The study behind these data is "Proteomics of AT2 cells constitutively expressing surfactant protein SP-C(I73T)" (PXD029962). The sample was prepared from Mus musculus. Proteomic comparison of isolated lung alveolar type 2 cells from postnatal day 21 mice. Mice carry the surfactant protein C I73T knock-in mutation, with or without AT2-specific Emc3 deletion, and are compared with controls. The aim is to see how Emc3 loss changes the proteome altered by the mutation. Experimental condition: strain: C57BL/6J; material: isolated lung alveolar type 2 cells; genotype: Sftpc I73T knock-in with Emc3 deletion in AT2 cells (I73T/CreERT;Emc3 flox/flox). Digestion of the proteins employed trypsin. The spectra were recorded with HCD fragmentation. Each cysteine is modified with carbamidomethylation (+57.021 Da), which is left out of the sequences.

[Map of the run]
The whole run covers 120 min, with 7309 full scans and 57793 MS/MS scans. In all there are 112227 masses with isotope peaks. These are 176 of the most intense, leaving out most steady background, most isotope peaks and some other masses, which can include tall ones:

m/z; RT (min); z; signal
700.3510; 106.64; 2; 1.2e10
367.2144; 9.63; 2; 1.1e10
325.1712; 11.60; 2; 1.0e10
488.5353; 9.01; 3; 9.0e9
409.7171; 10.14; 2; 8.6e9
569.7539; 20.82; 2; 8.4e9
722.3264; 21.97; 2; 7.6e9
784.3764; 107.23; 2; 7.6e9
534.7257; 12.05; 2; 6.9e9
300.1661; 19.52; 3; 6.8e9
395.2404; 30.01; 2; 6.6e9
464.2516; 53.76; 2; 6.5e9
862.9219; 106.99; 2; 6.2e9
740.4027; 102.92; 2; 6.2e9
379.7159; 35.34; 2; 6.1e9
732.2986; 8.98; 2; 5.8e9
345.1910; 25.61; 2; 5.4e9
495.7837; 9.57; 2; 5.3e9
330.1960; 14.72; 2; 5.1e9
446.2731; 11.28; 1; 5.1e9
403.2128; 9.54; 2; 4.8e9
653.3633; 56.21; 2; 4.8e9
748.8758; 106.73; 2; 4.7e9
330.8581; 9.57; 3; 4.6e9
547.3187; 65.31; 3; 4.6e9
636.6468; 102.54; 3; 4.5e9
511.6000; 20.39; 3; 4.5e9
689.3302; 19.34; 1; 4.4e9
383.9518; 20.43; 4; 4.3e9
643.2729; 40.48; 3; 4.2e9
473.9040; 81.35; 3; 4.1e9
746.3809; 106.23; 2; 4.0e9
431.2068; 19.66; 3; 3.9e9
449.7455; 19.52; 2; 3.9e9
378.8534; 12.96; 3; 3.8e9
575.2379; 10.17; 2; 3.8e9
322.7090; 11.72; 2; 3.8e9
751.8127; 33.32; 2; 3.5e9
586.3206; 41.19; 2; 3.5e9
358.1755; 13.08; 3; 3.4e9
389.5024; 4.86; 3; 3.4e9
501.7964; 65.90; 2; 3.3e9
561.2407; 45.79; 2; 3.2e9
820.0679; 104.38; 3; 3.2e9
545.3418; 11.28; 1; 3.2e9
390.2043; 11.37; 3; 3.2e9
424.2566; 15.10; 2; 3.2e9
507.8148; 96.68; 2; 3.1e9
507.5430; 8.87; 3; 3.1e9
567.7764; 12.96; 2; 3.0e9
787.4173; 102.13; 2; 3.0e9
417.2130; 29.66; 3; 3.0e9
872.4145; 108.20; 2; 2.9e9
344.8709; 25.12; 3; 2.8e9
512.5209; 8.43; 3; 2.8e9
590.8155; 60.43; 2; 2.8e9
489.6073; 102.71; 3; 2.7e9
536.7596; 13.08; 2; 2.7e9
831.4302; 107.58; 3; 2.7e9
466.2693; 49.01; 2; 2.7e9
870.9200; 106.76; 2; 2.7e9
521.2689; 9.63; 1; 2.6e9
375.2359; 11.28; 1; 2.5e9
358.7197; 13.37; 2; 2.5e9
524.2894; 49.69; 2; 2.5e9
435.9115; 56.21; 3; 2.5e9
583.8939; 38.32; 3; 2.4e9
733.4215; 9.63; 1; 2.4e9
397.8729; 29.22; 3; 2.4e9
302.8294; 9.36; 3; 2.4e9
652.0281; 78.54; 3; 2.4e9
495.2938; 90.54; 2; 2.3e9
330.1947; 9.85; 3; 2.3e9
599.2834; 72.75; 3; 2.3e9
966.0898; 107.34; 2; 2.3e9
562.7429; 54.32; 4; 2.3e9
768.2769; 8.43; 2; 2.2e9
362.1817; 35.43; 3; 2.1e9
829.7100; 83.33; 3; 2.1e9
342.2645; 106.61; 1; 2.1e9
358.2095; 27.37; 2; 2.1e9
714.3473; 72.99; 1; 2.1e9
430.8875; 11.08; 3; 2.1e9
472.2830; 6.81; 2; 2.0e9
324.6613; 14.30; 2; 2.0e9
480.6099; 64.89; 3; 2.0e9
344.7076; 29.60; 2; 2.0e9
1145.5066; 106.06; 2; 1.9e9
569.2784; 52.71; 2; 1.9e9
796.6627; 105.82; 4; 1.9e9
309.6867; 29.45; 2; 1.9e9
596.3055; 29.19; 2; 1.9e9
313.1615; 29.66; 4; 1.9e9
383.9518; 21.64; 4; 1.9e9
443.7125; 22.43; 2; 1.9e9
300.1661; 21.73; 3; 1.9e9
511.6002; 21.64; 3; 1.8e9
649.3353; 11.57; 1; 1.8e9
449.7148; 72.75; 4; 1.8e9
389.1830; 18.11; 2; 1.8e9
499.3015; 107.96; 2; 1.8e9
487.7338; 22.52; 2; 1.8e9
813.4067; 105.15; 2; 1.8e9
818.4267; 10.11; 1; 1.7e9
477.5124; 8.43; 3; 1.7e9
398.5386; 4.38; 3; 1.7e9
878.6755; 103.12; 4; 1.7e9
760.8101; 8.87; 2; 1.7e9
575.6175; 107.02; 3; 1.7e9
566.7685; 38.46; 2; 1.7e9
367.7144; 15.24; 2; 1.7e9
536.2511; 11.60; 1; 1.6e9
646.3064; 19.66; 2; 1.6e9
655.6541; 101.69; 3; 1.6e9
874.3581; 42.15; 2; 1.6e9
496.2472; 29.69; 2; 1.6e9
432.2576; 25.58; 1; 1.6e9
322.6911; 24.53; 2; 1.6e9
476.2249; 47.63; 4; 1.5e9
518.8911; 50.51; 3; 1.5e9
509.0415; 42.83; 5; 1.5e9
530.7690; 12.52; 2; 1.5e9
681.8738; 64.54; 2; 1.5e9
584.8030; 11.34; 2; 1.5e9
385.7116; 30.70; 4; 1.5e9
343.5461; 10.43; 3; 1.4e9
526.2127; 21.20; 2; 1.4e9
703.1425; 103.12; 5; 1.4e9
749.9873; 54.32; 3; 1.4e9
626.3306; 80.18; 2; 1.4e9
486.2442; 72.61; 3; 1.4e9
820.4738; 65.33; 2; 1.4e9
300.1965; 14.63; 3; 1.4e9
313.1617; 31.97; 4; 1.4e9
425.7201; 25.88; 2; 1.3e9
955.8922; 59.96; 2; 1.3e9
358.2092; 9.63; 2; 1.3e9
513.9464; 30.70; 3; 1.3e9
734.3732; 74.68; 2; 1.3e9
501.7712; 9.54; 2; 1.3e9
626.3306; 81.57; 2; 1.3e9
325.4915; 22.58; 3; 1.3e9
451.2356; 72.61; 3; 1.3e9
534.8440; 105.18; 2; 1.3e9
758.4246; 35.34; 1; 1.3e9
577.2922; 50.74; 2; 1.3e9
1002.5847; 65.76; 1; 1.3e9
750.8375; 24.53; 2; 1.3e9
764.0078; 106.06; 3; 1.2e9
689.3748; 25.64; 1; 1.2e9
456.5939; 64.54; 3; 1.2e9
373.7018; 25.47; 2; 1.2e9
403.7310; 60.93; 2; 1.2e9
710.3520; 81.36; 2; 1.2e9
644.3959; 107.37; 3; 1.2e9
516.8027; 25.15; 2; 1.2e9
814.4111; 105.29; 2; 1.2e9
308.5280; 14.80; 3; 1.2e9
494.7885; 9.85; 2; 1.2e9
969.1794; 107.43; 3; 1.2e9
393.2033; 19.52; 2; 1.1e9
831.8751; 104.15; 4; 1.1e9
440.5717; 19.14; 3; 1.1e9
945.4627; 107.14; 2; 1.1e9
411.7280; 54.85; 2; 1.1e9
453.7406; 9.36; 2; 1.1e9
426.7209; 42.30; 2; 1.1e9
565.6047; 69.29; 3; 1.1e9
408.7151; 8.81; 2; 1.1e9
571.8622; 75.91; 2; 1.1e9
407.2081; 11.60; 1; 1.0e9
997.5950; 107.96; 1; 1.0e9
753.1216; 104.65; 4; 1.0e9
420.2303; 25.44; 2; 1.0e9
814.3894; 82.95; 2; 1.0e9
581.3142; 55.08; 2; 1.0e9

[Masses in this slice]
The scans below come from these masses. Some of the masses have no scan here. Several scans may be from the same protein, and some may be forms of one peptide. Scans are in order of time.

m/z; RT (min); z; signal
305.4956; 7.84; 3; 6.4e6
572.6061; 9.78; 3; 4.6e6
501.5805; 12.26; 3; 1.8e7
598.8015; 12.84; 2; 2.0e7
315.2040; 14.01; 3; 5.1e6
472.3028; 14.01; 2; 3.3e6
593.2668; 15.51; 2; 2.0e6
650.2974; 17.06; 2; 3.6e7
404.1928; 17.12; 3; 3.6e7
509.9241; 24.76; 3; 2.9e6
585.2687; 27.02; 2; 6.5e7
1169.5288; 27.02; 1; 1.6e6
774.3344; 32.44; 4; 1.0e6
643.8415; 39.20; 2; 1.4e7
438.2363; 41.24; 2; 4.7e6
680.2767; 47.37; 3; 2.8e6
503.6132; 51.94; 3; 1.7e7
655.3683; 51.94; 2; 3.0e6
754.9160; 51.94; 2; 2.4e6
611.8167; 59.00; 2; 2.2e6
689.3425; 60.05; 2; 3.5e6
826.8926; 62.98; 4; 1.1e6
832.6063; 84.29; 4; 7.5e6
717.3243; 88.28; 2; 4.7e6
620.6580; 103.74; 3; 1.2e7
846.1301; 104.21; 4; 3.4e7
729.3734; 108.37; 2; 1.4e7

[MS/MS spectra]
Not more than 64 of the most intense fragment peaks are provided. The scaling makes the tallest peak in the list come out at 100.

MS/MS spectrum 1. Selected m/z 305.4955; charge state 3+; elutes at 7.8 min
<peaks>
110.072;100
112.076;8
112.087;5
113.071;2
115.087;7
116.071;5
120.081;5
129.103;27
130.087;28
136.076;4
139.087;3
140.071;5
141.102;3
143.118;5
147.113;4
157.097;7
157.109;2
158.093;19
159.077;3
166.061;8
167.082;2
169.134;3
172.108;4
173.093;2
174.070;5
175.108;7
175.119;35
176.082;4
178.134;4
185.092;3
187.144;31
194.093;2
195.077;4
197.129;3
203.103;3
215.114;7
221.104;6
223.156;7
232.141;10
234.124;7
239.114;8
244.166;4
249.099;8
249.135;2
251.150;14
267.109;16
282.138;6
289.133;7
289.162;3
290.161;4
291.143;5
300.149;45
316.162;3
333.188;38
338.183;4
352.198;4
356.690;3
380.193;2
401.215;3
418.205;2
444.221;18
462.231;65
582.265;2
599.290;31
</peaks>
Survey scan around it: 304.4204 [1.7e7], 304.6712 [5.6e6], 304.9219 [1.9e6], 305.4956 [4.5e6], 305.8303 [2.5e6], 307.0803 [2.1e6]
Identified fragments: {"y1 +R": 175.119, "y2 +G": 232.141, "y3 +T": 333.188, "y4 +E": 462.231, "y5 +H": 599.290, "y5++": 300.149, "y6++ +L": 356.690, "b2 +TT": 203.103, "y1-H2O": 157.109, "y1-NH3": 158.093, "y2-NH3": 215.114, "y3-NH3": 316.162, "y4-H2O": 444.221, "y5-NH3": 582.265, "y5-H2O++": 291.143, "b2-H2O": 185.092, "a2": 175.108, "internal TG": 159.077, "internal LH-CO": 223.156, "internal HE-CO": 239.114, "internal HE-H2O": 249.099, "internal LH": 251.150, "internal HE": 267.109, "internal TLH": 352.198, "internal LHE": 380.193, "immonium H": 110.072, "immonium R-NH3": 112.087}
Peptide: TTLHETGR
Assignment confidence: near certain, 99%
Close rivals: -

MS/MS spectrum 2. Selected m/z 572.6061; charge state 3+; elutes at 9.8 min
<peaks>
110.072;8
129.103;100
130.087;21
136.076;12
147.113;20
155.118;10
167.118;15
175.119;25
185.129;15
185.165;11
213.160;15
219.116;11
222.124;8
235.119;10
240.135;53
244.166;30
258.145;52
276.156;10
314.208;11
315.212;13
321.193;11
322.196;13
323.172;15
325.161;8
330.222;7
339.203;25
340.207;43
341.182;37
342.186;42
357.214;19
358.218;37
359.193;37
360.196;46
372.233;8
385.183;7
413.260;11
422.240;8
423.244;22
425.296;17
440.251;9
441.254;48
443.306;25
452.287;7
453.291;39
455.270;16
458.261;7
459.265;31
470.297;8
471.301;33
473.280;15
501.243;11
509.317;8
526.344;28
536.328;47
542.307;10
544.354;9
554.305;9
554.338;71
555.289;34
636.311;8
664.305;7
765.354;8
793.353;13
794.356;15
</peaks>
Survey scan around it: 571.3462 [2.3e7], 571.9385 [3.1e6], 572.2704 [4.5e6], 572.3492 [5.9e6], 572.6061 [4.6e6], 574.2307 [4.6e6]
Identified fragments: {"y1 +K": 147.113, "y2 +E": 276.156, "b5": 501.243, "b6 +Y": 664.305, "b7 +E": 793.353, "y1-H2O": 129.103, "y1-NH3": 130.087, "y2-H2O": 258.145, "a6": 636.311, "a7": 765.354, "immonium Y": 136.076, "b7 13C": 794.356}
Peptide: SRAEGYEKTDDVSEK selected as M+2
Assignment confidence: very likely, 85%
Close rivals: other (long shot, 15%)

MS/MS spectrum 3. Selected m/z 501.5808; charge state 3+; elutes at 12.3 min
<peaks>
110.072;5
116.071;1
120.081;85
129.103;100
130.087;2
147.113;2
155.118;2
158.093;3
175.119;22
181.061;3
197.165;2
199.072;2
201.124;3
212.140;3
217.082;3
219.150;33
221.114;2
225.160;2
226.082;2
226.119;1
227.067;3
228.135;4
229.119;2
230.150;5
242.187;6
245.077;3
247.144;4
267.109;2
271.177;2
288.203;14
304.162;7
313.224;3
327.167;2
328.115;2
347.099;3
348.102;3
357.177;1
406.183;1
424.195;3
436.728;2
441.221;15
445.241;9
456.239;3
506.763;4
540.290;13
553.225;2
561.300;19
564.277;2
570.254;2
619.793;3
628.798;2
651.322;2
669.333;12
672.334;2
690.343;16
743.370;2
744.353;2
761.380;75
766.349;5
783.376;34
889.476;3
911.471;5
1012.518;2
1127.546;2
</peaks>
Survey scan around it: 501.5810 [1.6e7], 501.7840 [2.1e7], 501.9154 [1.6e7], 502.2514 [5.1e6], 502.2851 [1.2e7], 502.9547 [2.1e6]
Identified fragments: {"y1 +R": 175.119, "y2 +E": 304.162, "y3 +H": 441.221, "y3++": 221.114, "y4 +V": 540.290, "y5 +E": 669.333, "y6 +N": 783.376, "y7 +K": 911.471, "y7++": 456.239, "y8 +T": 1012.518, "y8++": 506.763, "y9 +D": 1127.546, "y9++": 564.277, "y10++ +E": 628.798, "b2 +FV": 247.144, "y1-NH3": 158.093, "y3-NH3": 424.195, "y5-H2O": 651.322, "y6-NH3": 766.349, "y10-H2O++": 619.793, "a2": 219.150, "internal DT-H2O": 199.072, "internal VE-CO": 201.124, "internal TK-H2O": 212.140, "internal DT": 217.082, "internal ED-H2O": 227.067, "internal VE": 229.119, "internal TK": 230.150, "internal ED": 245.077, "internal HE": 267.109, "immonium H": 110.072, "immonium F": 120.081}
Peptide: FVEDTKNEVHER
Assignment confidence: near certain, 99%
Close rivals: -

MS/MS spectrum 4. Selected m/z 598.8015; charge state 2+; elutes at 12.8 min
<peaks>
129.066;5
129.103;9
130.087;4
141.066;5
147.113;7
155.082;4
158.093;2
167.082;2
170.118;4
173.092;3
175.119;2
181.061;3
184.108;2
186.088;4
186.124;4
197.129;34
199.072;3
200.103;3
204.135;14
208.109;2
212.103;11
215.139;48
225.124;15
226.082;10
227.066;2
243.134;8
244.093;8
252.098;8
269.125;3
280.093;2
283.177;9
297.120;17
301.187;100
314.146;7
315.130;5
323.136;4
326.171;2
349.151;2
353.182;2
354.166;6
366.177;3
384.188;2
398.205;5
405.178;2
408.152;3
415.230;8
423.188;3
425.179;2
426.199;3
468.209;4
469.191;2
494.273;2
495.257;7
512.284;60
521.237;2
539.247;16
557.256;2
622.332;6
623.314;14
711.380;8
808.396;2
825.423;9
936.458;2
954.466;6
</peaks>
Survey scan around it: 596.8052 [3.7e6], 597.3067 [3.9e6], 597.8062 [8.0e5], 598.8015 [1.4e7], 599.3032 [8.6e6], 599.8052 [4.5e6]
Identified fragments: {"y1 +K": 147.113, "y2 +G": 204.135, "y3 +P": 301.187, "y4 +N": 415.230, "y5 +P": 512.284, "y7 +AQ": 711.380, "y8 +N": 825.423, "y9 +E": 954.466, "b2 +EL": 243.134, "b5 +ENA": 557.256, "y1-H2O": 129.103, "y1-NH3": 130.087, "y2-H2O": 186.124, "y3-H2O": 283.177, "y4-NH3": 398.205, "y5-NH3": 495.257, "y6-NH3": 623.314, "y8-NH3": 808.396, "y9-H2O": 936.458, "b2-H2O": 225.124, "b3-H2O": 354.166, "b4-H2O": 468.209, "b4-NH3": 469.191, "b5-H2O": 539.247, "a2": 215.139, "internal PG": 155.082, "internal NA-CO": 158.093, "internal PN-CO": 184.108, "internal NA": 186.088, "internal AQ": 200.103, "internal PN": 212.103, "internal EN-H2O": 226.082, "internal EN": 244.093, "internal NPG": 269.125, "internal ENA-H2O": 297.120, "internal NAQ": 314.146, "internal ENA": 315.130, "internal PNPG": 366.177}
Peptide: ELENAQPNPGK
Assignment confidence: near certain, 99%
Close rivals: -

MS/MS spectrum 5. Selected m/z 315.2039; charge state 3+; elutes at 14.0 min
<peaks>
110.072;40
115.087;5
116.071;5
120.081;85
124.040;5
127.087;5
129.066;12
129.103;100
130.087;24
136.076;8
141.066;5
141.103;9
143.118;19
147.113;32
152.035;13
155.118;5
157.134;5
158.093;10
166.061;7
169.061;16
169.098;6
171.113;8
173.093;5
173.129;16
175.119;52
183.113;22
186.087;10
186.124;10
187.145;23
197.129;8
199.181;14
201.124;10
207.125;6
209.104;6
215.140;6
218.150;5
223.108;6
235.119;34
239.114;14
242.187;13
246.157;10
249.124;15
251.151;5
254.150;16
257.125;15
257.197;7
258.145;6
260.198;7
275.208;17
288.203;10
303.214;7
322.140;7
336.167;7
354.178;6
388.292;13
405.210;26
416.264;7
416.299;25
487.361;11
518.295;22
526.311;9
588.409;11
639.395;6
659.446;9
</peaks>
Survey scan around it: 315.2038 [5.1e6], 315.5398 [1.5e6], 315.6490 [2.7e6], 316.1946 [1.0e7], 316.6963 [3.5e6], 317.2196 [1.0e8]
Identified fragments: {"y1 +K": 147.113, "y2 +K": 275.208, "y3 +I": 388.292, "y4 +V": 487.361, "y5 +T": 588.409, "y6 +A": 659.446, "b2 +GQ": 186.087, "y1-H2O": 129.103, "y1-NH3": 130.087, "y2-H2O": 257.197, "b2-NH3": 169.061, "a2": 158.093}
Peptide: GQVATVIKK
Assignment confidence: near certain, 99%
Close rivals: -

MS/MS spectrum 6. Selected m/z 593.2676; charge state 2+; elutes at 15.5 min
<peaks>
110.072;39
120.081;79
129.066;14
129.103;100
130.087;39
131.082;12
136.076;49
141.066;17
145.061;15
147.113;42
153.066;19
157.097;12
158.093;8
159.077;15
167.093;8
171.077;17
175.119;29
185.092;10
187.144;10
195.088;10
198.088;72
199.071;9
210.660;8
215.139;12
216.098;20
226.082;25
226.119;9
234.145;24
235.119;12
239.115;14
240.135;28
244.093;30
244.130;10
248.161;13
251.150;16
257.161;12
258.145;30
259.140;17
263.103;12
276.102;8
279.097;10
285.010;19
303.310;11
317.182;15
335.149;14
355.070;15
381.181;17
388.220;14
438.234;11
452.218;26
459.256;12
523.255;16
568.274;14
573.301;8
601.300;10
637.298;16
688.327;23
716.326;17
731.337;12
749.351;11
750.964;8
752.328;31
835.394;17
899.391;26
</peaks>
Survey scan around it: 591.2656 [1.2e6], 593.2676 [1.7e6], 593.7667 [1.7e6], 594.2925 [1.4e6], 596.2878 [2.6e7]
Identified fragments: {"y1 +K": 147.113, "y2 +S": 234.145, "y3 +M(ox)": 381.181, "y4 +A": 452.218, "y5 +A": 523.255, "y6 +N": 637.298, "y7 +D": 752.328, "y8 +F": 899.391, "b2 +AS": 159.077, "b3 +G": 216.098, "y1-H2O": 129.103, "y1-NH3": 130.087, "y3-CH4SO": 317.182, "y4-CH4SO": 388.220, "y5-CH4SO": 459.256, "y6-CH4SO": 573.301, "y7-CH4SO": 688.327, "y8-CH4SO": 835.394, "b2-H2O": 141.066, "b3-H2O": 198.088, "a2": 131.082, "immonium F": 120.081}
Peptide: ASGAFDNAAM(ox)SK
Assignment confidence: near certain, 99%
Close rivals: -

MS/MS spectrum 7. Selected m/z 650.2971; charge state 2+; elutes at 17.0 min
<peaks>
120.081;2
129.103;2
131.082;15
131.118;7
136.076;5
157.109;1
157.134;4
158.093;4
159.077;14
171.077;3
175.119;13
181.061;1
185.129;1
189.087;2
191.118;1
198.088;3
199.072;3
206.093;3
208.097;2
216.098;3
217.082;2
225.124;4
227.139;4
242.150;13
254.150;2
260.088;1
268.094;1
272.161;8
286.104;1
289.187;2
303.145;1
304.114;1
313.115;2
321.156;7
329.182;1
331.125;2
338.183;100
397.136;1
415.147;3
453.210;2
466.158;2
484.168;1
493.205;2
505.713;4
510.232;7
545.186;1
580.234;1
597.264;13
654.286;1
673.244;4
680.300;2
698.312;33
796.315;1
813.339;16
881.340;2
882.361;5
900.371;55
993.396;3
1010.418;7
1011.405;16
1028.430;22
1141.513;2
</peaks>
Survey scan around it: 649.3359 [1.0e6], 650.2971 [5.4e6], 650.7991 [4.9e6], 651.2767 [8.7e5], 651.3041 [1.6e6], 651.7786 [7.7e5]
Identified fragments: none made
Peptide: unassigned

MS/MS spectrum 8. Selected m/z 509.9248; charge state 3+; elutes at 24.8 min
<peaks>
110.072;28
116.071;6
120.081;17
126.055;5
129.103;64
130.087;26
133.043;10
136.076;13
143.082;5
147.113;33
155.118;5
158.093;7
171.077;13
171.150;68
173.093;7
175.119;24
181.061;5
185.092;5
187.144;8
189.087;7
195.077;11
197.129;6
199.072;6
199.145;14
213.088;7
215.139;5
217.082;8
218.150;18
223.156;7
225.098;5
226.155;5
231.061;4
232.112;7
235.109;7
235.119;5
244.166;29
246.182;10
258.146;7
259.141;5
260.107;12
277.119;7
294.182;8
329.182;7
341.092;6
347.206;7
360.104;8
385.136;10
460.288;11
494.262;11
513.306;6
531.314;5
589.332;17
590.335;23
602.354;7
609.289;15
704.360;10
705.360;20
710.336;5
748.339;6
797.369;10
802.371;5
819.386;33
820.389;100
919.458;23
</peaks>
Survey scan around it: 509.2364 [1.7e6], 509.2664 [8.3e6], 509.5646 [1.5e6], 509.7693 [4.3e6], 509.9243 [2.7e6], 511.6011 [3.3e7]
Identified fragments: {"y1 +K": 147.113, "y2 +A": 218.150, "y4 +FE": 494.262, "y5 +D": 609.289, "y6 +T": 710.336, "y7 +S": 797.369, "b5": 531.314, "b6 +A": 602.354, "y1-H2O": 129.103, "y1-NH3": 130.087, "y3-H2O": 329.182, "b5-H2O": 513.306, "immonium F": 120.081}
Peptide: KITSTAESTDFEAK
Assignment confidence: near certain, 99%
Close rivals: -

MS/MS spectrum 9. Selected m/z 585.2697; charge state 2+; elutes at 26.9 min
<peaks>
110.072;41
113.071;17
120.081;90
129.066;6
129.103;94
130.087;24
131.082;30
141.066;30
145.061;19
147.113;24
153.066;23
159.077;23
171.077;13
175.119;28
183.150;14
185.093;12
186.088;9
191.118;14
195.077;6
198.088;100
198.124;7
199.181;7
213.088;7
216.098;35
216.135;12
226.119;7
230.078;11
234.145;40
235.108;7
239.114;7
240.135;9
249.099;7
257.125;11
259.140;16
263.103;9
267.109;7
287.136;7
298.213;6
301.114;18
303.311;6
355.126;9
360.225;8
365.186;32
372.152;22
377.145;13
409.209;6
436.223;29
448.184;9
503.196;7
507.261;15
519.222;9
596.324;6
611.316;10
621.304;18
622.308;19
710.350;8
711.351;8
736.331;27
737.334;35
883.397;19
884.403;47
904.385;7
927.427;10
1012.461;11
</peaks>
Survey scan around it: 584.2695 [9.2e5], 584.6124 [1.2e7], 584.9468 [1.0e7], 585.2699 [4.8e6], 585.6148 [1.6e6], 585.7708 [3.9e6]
Compared with scan 6, the neutral mass is about 16.00 Da lighter. Recurring here: scan 6's b2, b3, y1 and y2. Moved by the same mass: that scan's y3 to 365.186, y4 to 436.223, y5 to 507.261, y6 to 621.304, y7 to 736.331.
Identified fragments: {"y1 +K": 147.113, "y2 +S": 234.145, "y3 +M": 365.186, "y4 +A": 436.223, "y5 +A": 507.261, "y6 +N": 621.304, "y7 +D": 736.331, "y8 +F": 883.397, "b2 +AS": 159.077, "b3 +G": 216.098, "b4 +A": 287.136, "y1-H2O": 129.103, "y1-NH3": 130.087, "y2-H2O": 216.135, "b2-H2O": 141.066, "b3-H2O": 198.088, "a2": 131.082, "a4": 259.140, "internal GA": 129.066, "internal SG": 145.061, "internal NA": 186.088, "internal DN": 230.078, "internal FD-CO": 235.108, "internal NAA": 257.125, "internal FD": 263.103, "internal DNA": 301.114, "internal DNAA": 372.152, "internal FDN": 377.145, "internal AFDN": 448.184, "immonium F": 120.081}
Peptide: ASGAFDNAAMSK
Assignment confidence: near certain, 99%
Close rivals: -

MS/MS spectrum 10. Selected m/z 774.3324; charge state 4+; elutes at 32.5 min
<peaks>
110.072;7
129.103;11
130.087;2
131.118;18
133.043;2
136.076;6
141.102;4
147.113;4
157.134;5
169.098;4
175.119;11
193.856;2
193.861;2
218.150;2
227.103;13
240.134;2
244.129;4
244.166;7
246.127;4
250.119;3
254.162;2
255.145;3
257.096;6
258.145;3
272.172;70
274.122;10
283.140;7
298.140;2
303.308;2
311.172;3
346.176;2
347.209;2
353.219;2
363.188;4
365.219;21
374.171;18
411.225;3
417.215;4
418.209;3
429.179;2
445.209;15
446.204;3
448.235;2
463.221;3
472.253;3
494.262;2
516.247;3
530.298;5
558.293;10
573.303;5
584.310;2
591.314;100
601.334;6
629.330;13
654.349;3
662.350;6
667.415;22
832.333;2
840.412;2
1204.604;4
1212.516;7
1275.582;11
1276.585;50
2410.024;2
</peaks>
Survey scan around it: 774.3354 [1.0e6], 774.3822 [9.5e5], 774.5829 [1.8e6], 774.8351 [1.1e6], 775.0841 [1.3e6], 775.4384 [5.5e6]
Identified fragments: {"y1 +K": 147.113, "y3 +SE": 363.188, "y5 +KY": 654.349, "y7 +AD": 840.412, "y10 +PCD": 1212.516, "b2 +LC": 274.122, "y1-H2O": 129.103, "y1-NH3": 130.087, "y2-H2O": 258.145, "a2": 246.127, "immonium H": 110.072, "immonium C(cam)": 133.043, "immonium Y": 136.076}
Peptide: LCPANYYSNKGETSCHPCDADKYSEK
Assignment confidence: toss-up, 60%
Close rivals: other (toss-up, 40%)

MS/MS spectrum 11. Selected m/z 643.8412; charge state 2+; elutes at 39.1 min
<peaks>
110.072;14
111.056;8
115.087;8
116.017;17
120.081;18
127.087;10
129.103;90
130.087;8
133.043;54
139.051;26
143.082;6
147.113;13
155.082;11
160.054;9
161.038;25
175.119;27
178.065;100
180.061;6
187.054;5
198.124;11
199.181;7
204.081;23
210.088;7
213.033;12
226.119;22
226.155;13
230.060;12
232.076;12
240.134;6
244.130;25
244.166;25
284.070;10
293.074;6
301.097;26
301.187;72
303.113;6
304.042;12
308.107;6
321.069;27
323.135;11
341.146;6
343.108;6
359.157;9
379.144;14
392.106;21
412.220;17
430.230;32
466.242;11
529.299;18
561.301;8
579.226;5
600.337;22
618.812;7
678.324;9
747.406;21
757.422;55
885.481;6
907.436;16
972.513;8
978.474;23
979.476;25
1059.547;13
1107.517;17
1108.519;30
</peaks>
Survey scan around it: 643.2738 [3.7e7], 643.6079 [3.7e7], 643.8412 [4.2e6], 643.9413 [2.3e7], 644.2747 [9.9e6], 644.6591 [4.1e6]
Identified fragments: {"y1 +R": 175.119, "y5": 561.301, "y7 +PV": 757.422, "y8 +Q": 885.481, "y9 +S": 972.513, "y10 +S": 1059.547, "b2-H2O": 111.056}
Peptide: AGVSSQPVSLADR
Assignment confidence: very likely, 90%
Close rivals: -
Likely co-fragmented peptide: CCAADDKEACFAVEGPK [z=3] - y1 147.113, y2 244.166, y3 301.187, b2 321.069, b3 392.106, y4 430.230, y5 529.299, y6 600.337, y7 747.406, y8 907.436, y9 978.474, y10 1107.517

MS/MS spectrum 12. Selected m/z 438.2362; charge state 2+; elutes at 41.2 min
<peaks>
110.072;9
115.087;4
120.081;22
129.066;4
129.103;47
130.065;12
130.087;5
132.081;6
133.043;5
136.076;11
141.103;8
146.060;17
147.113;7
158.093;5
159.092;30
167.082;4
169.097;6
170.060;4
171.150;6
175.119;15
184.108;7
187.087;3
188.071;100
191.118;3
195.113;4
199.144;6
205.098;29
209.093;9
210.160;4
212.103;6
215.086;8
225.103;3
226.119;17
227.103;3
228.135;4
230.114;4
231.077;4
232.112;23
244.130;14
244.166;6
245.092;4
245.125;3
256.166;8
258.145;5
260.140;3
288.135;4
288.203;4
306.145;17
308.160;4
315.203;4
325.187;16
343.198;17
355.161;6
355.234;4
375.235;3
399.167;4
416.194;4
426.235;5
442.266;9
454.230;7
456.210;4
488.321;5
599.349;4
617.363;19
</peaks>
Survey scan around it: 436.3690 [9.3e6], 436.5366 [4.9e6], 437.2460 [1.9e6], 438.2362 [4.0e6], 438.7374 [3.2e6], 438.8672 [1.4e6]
Identified fragments: {"y1 +W": 205.098, "y2 +T": 306.145, "b2 +DK": 244.130, "b3 +V": 343.198, "b4 +V": 442.266, "y1-H2O": 187.087, "y2-H2O": 288.135, "y3-H2O": 416.194, "b2-H2O": 226.119, "b2-NH3": 227.103, "b3-H2O": 325.187, "a3": 315.203, "immonium W": 159.092}
Peptide: DKVVQTW
Assignment confidence: very likely, 95%
Close rivals: -

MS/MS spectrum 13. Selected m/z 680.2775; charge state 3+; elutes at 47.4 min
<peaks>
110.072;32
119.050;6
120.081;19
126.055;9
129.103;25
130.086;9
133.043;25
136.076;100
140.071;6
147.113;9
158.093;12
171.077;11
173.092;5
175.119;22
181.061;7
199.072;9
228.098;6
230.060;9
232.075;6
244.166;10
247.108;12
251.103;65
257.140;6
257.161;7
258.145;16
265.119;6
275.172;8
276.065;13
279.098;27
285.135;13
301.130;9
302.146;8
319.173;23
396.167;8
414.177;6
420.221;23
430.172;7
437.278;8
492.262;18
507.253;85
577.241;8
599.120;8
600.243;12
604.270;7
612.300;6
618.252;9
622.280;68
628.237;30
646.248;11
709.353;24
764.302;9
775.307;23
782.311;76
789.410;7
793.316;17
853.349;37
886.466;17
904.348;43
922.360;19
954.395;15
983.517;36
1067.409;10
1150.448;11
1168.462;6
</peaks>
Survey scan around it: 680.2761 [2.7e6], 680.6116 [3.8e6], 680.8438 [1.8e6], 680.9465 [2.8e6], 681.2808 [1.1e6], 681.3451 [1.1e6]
Identified fragments: {"y1 +R": 175.119, "y3 +GS": 319.173, "y4 +T": 420.221, "y5 +S": 507.253, "y6 +D": 622.280, "y7 +C": 782.311, "y8 +A": 853.349, "y9 +T": 954.395, "b5": 646.248, "b6 +F": 793.316, "b7 +E": 922.360, "y1-NH3": 158.093, "y3-NH3": 302.146, "y6-H2O": 604.270, "y7-H2O": 764.302, "b2-H2O": 199.072, "b5-H2O": 628.237, "b6-H2O": 775.307, "b7-H2O": 904.348, "b8-H2O": 1067.409, "b9-H2O": 1168.462, "a5": 618.252, "internal TA": 173.092, "internal AC": 232.075, "internal YT-H2O": 247.108, "internal HF-CO": 257.140, "internal YT": 265.119, "internal CD": 276.065, "internal HF": 285.135, "internal YH": 301.130, "internal HFE-H2O": 396.167, "internal HFE": 414.177, "internal EYH": 430.172, "internal EYHF": 577.241, "immonium H": 110.072, "immonium F": 120.081, "immonium C(cam)": 133.043, "immonium Y": 136.076}
Peptide: ESEYHFEYTACDSTGSR
Assignment confidence: near certain, 99%
Close rivals: -

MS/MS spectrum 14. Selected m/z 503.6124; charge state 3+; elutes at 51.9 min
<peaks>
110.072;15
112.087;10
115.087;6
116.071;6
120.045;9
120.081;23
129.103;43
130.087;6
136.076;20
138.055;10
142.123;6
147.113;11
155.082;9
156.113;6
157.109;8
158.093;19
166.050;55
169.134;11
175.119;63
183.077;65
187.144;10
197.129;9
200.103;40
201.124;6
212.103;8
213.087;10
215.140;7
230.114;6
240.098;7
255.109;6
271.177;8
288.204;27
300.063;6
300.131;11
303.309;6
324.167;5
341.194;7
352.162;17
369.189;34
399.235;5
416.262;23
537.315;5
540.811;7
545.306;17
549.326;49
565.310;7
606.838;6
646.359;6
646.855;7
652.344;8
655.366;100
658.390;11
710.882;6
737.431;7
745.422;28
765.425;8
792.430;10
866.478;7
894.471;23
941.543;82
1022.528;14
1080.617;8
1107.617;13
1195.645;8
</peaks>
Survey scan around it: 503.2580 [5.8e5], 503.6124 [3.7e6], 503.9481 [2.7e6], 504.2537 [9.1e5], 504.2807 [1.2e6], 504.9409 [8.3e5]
Identified fragments: {"y1 +R": 175.119, "y2 +L": 288.204, "y3 +Q": 416.262, "y4 +E": 545.306, "y5 +L": 658.390, "y6 +S": 745.422, "y8 +PV": 941.543, "y9++ +R": 549.326, "y10++ +D": 606.838, "y11++ +P": 655.366, "b2 +AQ": 200.103, "y1-H2O": 157.109, "y1-NH3": 158.093, "y2-NH3": 271.177, "y3-NH3": 399.235, "y9-NH3": 1080.617, "y9-NH3++": 540.811, "y10-NH3": 1195.645, "y11-H2O++": 646.359, "y11-NH3++": 646.855, "y12-NH3++": 710.882, "b2-NH3": 183.077, "b6-H2O++": 324.167, "internal PV-CO": 169.134, "internal PV": 197.129, "internal SL": 201.124, "internal PD": 213.087, "internal PDR": 369.189, "internal PDRPV": 565.310, "internal PDRPVS": 652.344, "immonium R-NH3": 112.087}
Peptide: AQPDRPVSLEQLR
Assignment confidence: near certain, 99%
Close rivals: -

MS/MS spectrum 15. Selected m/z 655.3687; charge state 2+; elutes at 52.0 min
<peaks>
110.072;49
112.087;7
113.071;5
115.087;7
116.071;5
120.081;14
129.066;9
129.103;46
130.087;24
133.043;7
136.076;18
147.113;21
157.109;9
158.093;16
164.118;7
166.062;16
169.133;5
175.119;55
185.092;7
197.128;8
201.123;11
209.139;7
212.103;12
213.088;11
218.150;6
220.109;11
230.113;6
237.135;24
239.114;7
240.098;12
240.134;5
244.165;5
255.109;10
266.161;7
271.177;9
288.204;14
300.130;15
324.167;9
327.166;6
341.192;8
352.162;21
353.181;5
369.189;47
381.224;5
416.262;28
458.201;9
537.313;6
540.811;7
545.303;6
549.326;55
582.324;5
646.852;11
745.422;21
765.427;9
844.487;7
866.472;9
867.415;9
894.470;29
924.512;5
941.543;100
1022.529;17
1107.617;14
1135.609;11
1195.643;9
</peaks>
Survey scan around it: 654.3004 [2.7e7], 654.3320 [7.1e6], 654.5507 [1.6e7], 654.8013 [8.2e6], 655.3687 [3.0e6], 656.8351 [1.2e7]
Compared with scan 14, this peptide measures about 199.09 Da lighter. The two peak together, so the shorter may have broken off the longer in the ion source. The peaks in common include that scan's y1, y2, y3, y4, y6, y8 and y9++.
Identified fragments: {"y1 +R": 175.119, "y2 +L": 288.204, "y3 +Q": 416.262, "y4 +E": 545.303, "y6 +SL": 745.422, "y7 +V": 844.487, "y8 +P": 941.543, "y9++ +R": 549.326, "b2 +PD": 213.088, "b3 +R": 369.189, "b7": 765.427, "b8 +E": 894.470, "b9 +Q": 1022.529, "b10 +L": 1135.609, "y1-H2O": 157.109, "y1-NH3": 158.093, "y2-NH3": 271.177, "y8-NH3": 924.512, "y9-NH3++": 540.811, "y10-NH3": 1195.643, "b3-NH3": 352.162, "a2": 185.092, "a3": 341.192, "a8": 866.472, "a10": 1107.617, "precursor-NH3++": 646.852, "internal PV-CO": 169.133, "internal PV": 197.128, "internal SL": 201.123, "immonium R-NH3": 112.087}
Peptide: PDRPVSLEQLR
Assignment confidence: near certain, 99%
Close rivals: -

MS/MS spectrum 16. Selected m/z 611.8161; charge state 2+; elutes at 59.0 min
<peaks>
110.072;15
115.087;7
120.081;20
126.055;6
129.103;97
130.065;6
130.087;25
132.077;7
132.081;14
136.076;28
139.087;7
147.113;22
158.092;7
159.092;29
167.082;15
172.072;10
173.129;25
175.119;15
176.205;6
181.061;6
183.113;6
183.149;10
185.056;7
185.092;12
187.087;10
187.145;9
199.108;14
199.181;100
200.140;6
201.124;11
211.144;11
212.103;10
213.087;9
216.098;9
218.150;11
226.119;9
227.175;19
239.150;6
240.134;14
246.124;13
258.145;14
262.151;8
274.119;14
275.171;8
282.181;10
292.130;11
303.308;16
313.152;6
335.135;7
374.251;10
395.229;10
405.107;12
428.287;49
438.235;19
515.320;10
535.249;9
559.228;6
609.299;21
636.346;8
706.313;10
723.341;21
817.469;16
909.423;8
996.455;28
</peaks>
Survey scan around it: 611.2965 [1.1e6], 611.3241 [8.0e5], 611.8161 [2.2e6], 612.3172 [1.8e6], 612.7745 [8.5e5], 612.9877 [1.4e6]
Identified fragments: {"y1 +K": 147.113, "y2 +Q": 275.171, "y3 +Y": 438.235, "y5 +GN": 609.299, "y6 +N": 723.341, "y7 +W": 909.423, "y8 +S": 996.455, "b2 +LI": 227.175, "y1-H2O": 129.103, "y1-NH3": 130.087, "y2-NH3": 258.145, "y4-NH3": 535.249, "y6-NH3": 706.313, "a2": 199.181, "internal GNY": 335.135, "immonium Y": 136.076, "immonium W": 159.092}
Peptide: LISWNGNYQK
Assignment confidence: near certain, 99%
Close rivals: -

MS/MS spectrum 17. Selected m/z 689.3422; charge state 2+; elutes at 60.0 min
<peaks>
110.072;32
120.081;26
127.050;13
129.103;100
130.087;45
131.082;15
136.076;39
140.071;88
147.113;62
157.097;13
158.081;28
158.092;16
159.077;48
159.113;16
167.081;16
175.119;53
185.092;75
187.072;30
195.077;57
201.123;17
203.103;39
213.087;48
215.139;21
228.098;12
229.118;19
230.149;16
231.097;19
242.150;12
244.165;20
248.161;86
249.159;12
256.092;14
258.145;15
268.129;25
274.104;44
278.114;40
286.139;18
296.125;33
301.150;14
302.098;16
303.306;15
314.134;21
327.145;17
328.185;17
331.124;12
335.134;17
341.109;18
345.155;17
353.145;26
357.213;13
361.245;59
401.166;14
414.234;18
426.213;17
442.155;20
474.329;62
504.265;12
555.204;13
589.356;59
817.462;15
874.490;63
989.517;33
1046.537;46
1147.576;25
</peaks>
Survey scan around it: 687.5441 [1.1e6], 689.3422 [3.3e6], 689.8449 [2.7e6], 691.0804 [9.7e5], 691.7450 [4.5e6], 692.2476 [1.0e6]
Identified fragments: {"y1 +K": 147.113, "y2 +T": 248.161, "y3 +L": 361.245, "y4 +L": 474.329, "y5 +D": 589.356, "y7 +EV": 817.462, "y8 +G": 874.490, "y9 +D": 989.517, "y10 +G": 1046.537, "y11 +T": 1147.576, "b2 +ET": 231.097, "y1-H2O": 129.103, "y1-NH3": 130.087, "y2-H2O": 230.149, "b2-H2O": 213.087, "b3-H2O": 314.134, "a2": 203.103, "internal TGD-H2O": 256.092, "internal GEV-H2O": 268.129, "internal TGD": 274.104, "internal GEV": 286.139, "internal DGE": 302.098, "internal VDL": 328.185, "internal TGDG": 331.124, "internal DGEV": 401.166}
Peptide: ETTGDGEVDLLTK
Assignment confidence: near certain, 99%
Close rivals: -

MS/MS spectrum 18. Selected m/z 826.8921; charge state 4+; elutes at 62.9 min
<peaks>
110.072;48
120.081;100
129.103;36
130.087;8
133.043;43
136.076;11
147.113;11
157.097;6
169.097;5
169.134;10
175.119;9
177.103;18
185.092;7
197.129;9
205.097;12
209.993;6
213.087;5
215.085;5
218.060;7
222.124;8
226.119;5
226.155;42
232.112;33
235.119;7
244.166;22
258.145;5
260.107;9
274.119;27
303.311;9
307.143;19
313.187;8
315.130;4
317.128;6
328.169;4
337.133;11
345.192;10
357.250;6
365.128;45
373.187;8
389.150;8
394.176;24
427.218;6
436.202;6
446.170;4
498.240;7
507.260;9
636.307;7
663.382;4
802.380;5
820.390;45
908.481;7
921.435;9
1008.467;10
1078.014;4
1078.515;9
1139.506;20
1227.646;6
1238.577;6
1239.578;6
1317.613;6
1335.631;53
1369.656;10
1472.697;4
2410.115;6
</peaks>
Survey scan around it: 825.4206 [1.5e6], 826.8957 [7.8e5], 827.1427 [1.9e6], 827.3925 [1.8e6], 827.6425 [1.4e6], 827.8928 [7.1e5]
Identified fragments: {"y1 +K": 147.113, "y2 +C": 307.143, "y3 +S": 394.176, "y4 +L": 507.260, "y5 +E": 636.307, "y7 +PS": 820.390, "y8 +T": 921.435, "y9 +S": 1008.467, "y10 +M": 1139.506, "y11 +V": 1238.577, "y12 +P": 1335.631, "y13 +H": 1472.697, "y20++": 1078.014, "b2 +FG": 205.097, "b3 +C": 365.128, "y1-H2O": 129.103, "y1-NH3": 130.087, "y7-H2O": 802.380, "y12-H2O": 1317.613, "a2": 177.103, "a3": 337.133, "internal SP-CO": 157.097, "internal PV-CO": 169.134, "internal SP": 185.092, "internal PV": 197.129, "internal GC": 218.060, "internal PK": 226.155, "internal CV-CO": 232.112, "internal HP": 235.119, "internal CV": 260.107, "internal SPK": 313.187, "internal GCV": 317.128, "internal PVM": 328.169, "internal CVE": 389.150, "internal PSEL": 427.218, "internal GCVE": 446.170, "immonium H": 110.072, "immonium F": 120.081, "immonium C(cam)": 133.043, "y20++ 13C": 1078.515, "y11 13C": 1239.578}
Peptide: FGCVESGTSPKPSPTSNVHPVMSTPSELSCK
Assignment confidence: near certain, 99%
Close rivals: -

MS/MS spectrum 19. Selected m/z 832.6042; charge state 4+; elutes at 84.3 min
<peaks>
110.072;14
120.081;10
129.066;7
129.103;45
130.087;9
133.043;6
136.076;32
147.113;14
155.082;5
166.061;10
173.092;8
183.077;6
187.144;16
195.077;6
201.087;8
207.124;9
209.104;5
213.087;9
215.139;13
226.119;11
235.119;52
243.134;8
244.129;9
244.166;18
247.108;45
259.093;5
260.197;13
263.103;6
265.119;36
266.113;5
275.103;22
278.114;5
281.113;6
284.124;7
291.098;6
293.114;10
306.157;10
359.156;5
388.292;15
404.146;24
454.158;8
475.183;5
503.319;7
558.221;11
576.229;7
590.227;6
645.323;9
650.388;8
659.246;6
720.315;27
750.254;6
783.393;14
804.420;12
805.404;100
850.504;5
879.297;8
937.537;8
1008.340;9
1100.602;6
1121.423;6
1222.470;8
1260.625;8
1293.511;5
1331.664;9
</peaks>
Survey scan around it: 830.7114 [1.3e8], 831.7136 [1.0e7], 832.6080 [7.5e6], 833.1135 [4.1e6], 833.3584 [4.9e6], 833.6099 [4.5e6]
Identified fragments: none made
Peptide: none found

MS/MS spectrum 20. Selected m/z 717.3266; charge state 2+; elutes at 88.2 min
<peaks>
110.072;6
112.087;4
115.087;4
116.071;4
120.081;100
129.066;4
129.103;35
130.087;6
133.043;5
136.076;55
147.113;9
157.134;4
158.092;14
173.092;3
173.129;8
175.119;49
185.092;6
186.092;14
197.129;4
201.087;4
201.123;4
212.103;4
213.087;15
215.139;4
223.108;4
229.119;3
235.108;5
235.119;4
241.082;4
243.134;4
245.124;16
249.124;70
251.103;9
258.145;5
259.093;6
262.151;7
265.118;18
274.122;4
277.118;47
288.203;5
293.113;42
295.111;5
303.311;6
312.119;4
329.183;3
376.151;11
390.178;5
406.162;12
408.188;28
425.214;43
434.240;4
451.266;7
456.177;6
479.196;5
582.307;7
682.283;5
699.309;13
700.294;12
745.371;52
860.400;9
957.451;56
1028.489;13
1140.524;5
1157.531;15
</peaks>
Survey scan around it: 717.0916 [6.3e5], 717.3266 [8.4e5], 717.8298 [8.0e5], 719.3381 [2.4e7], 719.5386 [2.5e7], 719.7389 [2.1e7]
Identified fragments: {"y1 +R": 175.119, "y2 +L": 288.203, "y3 +Y": 451.266, "y4 +M": 582.307, "y5 +Y": 745.371, "y6 +D": 860.400, "y7 +P": 957.451, "y8 +A": 1028.489, "y9 +E": 1157.531, "b2 +FE": 277.118, "b3 +E": 406.162, "y1-NH3": 158.092, "y3-NH3": 434.240, "a2": 249.124, "internal EA-CO": 173.092, "internal PD-CO": 185.092, "internal EA": 201.087, "internal PD": 213.087, "internal EE-H2O": 241.082, "internal EE": 259.093, "internal YM": 295.111, "internal PDY": 376.151, "immonium R-NH3": 112.087, "immonium F": 120.081, "immonium Y": 136.076}
Peptide: FEEAPDYMYLR
Assignment confidence: near certain, 99%
Close rivals: -

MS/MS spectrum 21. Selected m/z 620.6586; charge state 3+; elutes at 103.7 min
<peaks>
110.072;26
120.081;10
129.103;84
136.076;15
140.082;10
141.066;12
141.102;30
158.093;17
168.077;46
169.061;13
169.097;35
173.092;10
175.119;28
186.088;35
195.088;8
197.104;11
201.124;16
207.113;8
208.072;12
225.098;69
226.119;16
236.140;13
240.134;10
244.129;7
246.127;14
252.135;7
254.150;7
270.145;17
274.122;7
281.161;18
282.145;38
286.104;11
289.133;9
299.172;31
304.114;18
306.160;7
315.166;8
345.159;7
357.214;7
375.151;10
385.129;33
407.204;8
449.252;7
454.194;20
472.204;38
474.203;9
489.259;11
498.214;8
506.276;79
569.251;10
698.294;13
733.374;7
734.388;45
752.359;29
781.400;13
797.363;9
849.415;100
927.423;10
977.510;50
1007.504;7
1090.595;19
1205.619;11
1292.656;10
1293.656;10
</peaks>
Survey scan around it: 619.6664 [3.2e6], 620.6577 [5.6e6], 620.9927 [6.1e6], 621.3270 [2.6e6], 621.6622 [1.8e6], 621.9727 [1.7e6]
Identified fragments: {"y1 +R": 175.119, "y2 +M": 306.160, "y4 +SL": 506.276, "y6 +ID": 734.388, "y7 +D": 849.415, "y8 +K": 977.510, "y8++": 489.259, "y9 +I": 1090.595, "y10 +D": 1205.619, "y11 +S": 1292.656, "y14++ +PAT": 781.400, "b2 +QG": 186.088, "b3 +L": 299.172, "y2-NH3": 289.133, "b2-H2O": 168.077, "b2-NH3": 169.061, "b3-H2O": 281.161, "b3-NH3": 282.145, "b5-H2O": 449.252, "b8-H2O": 752.359, "a2": 158.093, "internal PA-CO": 141.102, "internal PA": 169.097, "internal AT": 173.092, "internal SL": 201.124, "internal KD": 244.129, "internal PAT-H2O": 252.135, "internal PAT": 270.145, "internal TSD-H2O": 286.104, "internal TSD": 304.114, "internal DIK": 357.214, "internal ATSD": 375.151, "internal PATSD": 472.204, "y11 13C": 1293.656}
Peptide: QGLPATSDIKDIDSLMR
Assignment confidence: near certain, 99%
Close rivals: -

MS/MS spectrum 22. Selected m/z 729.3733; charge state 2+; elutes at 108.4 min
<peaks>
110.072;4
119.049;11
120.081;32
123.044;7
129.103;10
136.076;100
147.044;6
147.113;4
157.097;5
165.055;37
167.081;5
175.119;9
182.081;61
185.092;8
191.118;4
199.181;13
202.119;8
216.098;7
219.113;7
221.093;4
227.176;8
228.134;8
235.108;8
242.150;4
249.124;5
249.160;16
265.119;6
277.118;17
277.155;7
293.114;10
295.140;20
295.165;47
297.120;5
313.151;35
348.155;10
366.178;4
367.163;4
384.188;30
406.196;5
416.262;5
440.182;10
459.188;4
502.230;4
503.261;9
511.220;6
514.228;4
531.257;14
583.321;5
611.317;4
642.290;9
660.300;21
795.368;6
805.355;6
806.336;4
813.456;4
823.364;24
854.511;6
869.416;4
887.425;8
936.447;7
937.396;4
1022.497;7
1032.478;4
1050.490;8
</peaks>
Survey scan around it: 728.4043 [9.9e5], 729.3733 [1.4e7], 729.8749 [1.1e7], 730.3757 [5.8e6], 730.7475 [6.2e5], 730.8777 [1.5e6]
Identified fragments: {"y1 +Y": 182.081, "y2 +L": 295.165, "b3 +GGL": 228.134, "b7": 611.317, "b9 +FE": 887.425, "b10 +Y": 1050.490, "y2-H2O": 277.155, "b9-H2O": 869.416, "b10-H2O": 1032.478, "a7": 583.321, "a10": 1022.497, "internal PSQ-H2O": 295.140, "internal PSQ": 313.151, "internal AFE": 348.155, "internal PSQA": 384.188, "internal EYI": 406.196, "internal FEY": 440.182, "internal AFEY": 511.220, "internal PSQAF": 531.257, "internal PSQAFE": 660.300, "immonium F": 120.081, "immonium Y": 136.076}
Peptide: GGLPSQAFEYILY
Assignment confidence: near certain, 99%
Close rivals: -

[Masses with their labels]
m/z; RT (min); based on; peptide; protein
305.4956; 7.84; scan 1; TTLHETGR; Elapor1
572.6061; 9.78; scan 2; SRAEGYEKTDDVSEK selected as M+2; Atp8a1
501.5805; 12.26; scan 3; FVEDTKNEVHER; Cbr3
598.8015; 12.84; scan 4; ELENAQPNPGK; Slc34a2
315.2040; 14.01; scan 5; GQVATVIKK; Slc34a2
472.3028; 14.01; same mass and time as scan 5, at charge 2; GQVATVIKK; Slc34a2
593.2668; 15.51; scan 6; ASGAFDNAAM(ox)SK; Slc34a2
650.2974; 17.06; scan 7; unknown; -
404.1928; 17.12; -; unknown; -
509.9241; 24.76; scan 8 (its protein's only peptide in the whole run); KITSTAESTDFEAK; Slco4c1 (rests on one peptide)
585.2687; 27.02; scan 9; ASGAFDNAAMSK; Slc34a2
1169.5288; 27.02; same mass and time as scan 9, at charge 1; ASGAFDNAAMSK; Slc34a2
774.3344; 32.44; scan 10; LCPANYYSNKGETSCHPCDADKYSEK (uncertain); Elapor1, if the peptide is right
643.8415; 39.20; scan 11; AGVSSQPVSLADR; Elapor1
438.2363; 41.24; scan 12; DKVVQTW; Cbr3
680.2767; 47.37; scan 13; ESEYHFEYTACDSTGSR; Elapor1
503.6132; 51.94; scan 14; AQPDRPVSLEQLR; Adi1
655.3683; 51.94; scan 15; PDRPVSLEQLR; Adi1
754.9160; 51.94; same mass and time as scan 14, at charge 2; AQPDRPVSLEQLR; Adi1
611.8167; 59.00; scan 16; LISWNGNYQK; Eml1
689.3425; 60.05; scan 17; ETTGDGEVDLLTK; Abcf2
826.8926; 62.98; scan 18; FGCVESGTSPKPSPTSNVHPVMSTPSELSCK; Limd1
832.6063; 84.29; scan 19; unknown; -
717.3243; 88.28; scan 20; FEEAPDYMYLR; Csnk1a1
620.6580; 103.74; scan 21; QGLPATSDIKDIDSLMR; Atp8a1
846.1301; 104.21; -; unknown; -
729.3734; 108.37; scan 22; GGLPSQAFEYILY; Ctsh

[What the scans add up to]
- Scans 1, 11 and 13: 3 peptides of Endosome/lysosome-associated apoptosis and autophagy regulator 1 (Elapor1, A2AFS3). These scans cover residues 51-67, 552-559 and 749-761 of its 1009 residues. Scan 10 may belong here too.
- Scans 2 and 21: 2 peptides of Phospholipid-transporting ATPase IA (Atp8a1, P70704). These scans cover residues 13-27 and 198-214 of its 1164 residues.
- Scans 3 and 12: 2 peptides of Carbonyl reductase [NADPH] 3 (Cbr3, Q8K354). These scans cover residues 175-186 and 271-277 of its 277 residues.
- Scans 4, 5, 6 and 9: 3 peptides of Sodium-dependent phosphate transport protein 2B (Slc34a2, Q9DBP0). These scans cover residues 6-16, 393-401 and 662-673 of its 697 residues.
- Scans 14 and 15: 2 peptides of Acireductone dioxygenase (Adi1, Q99JT9). These scans cover residues 20-32 of its 179 residues.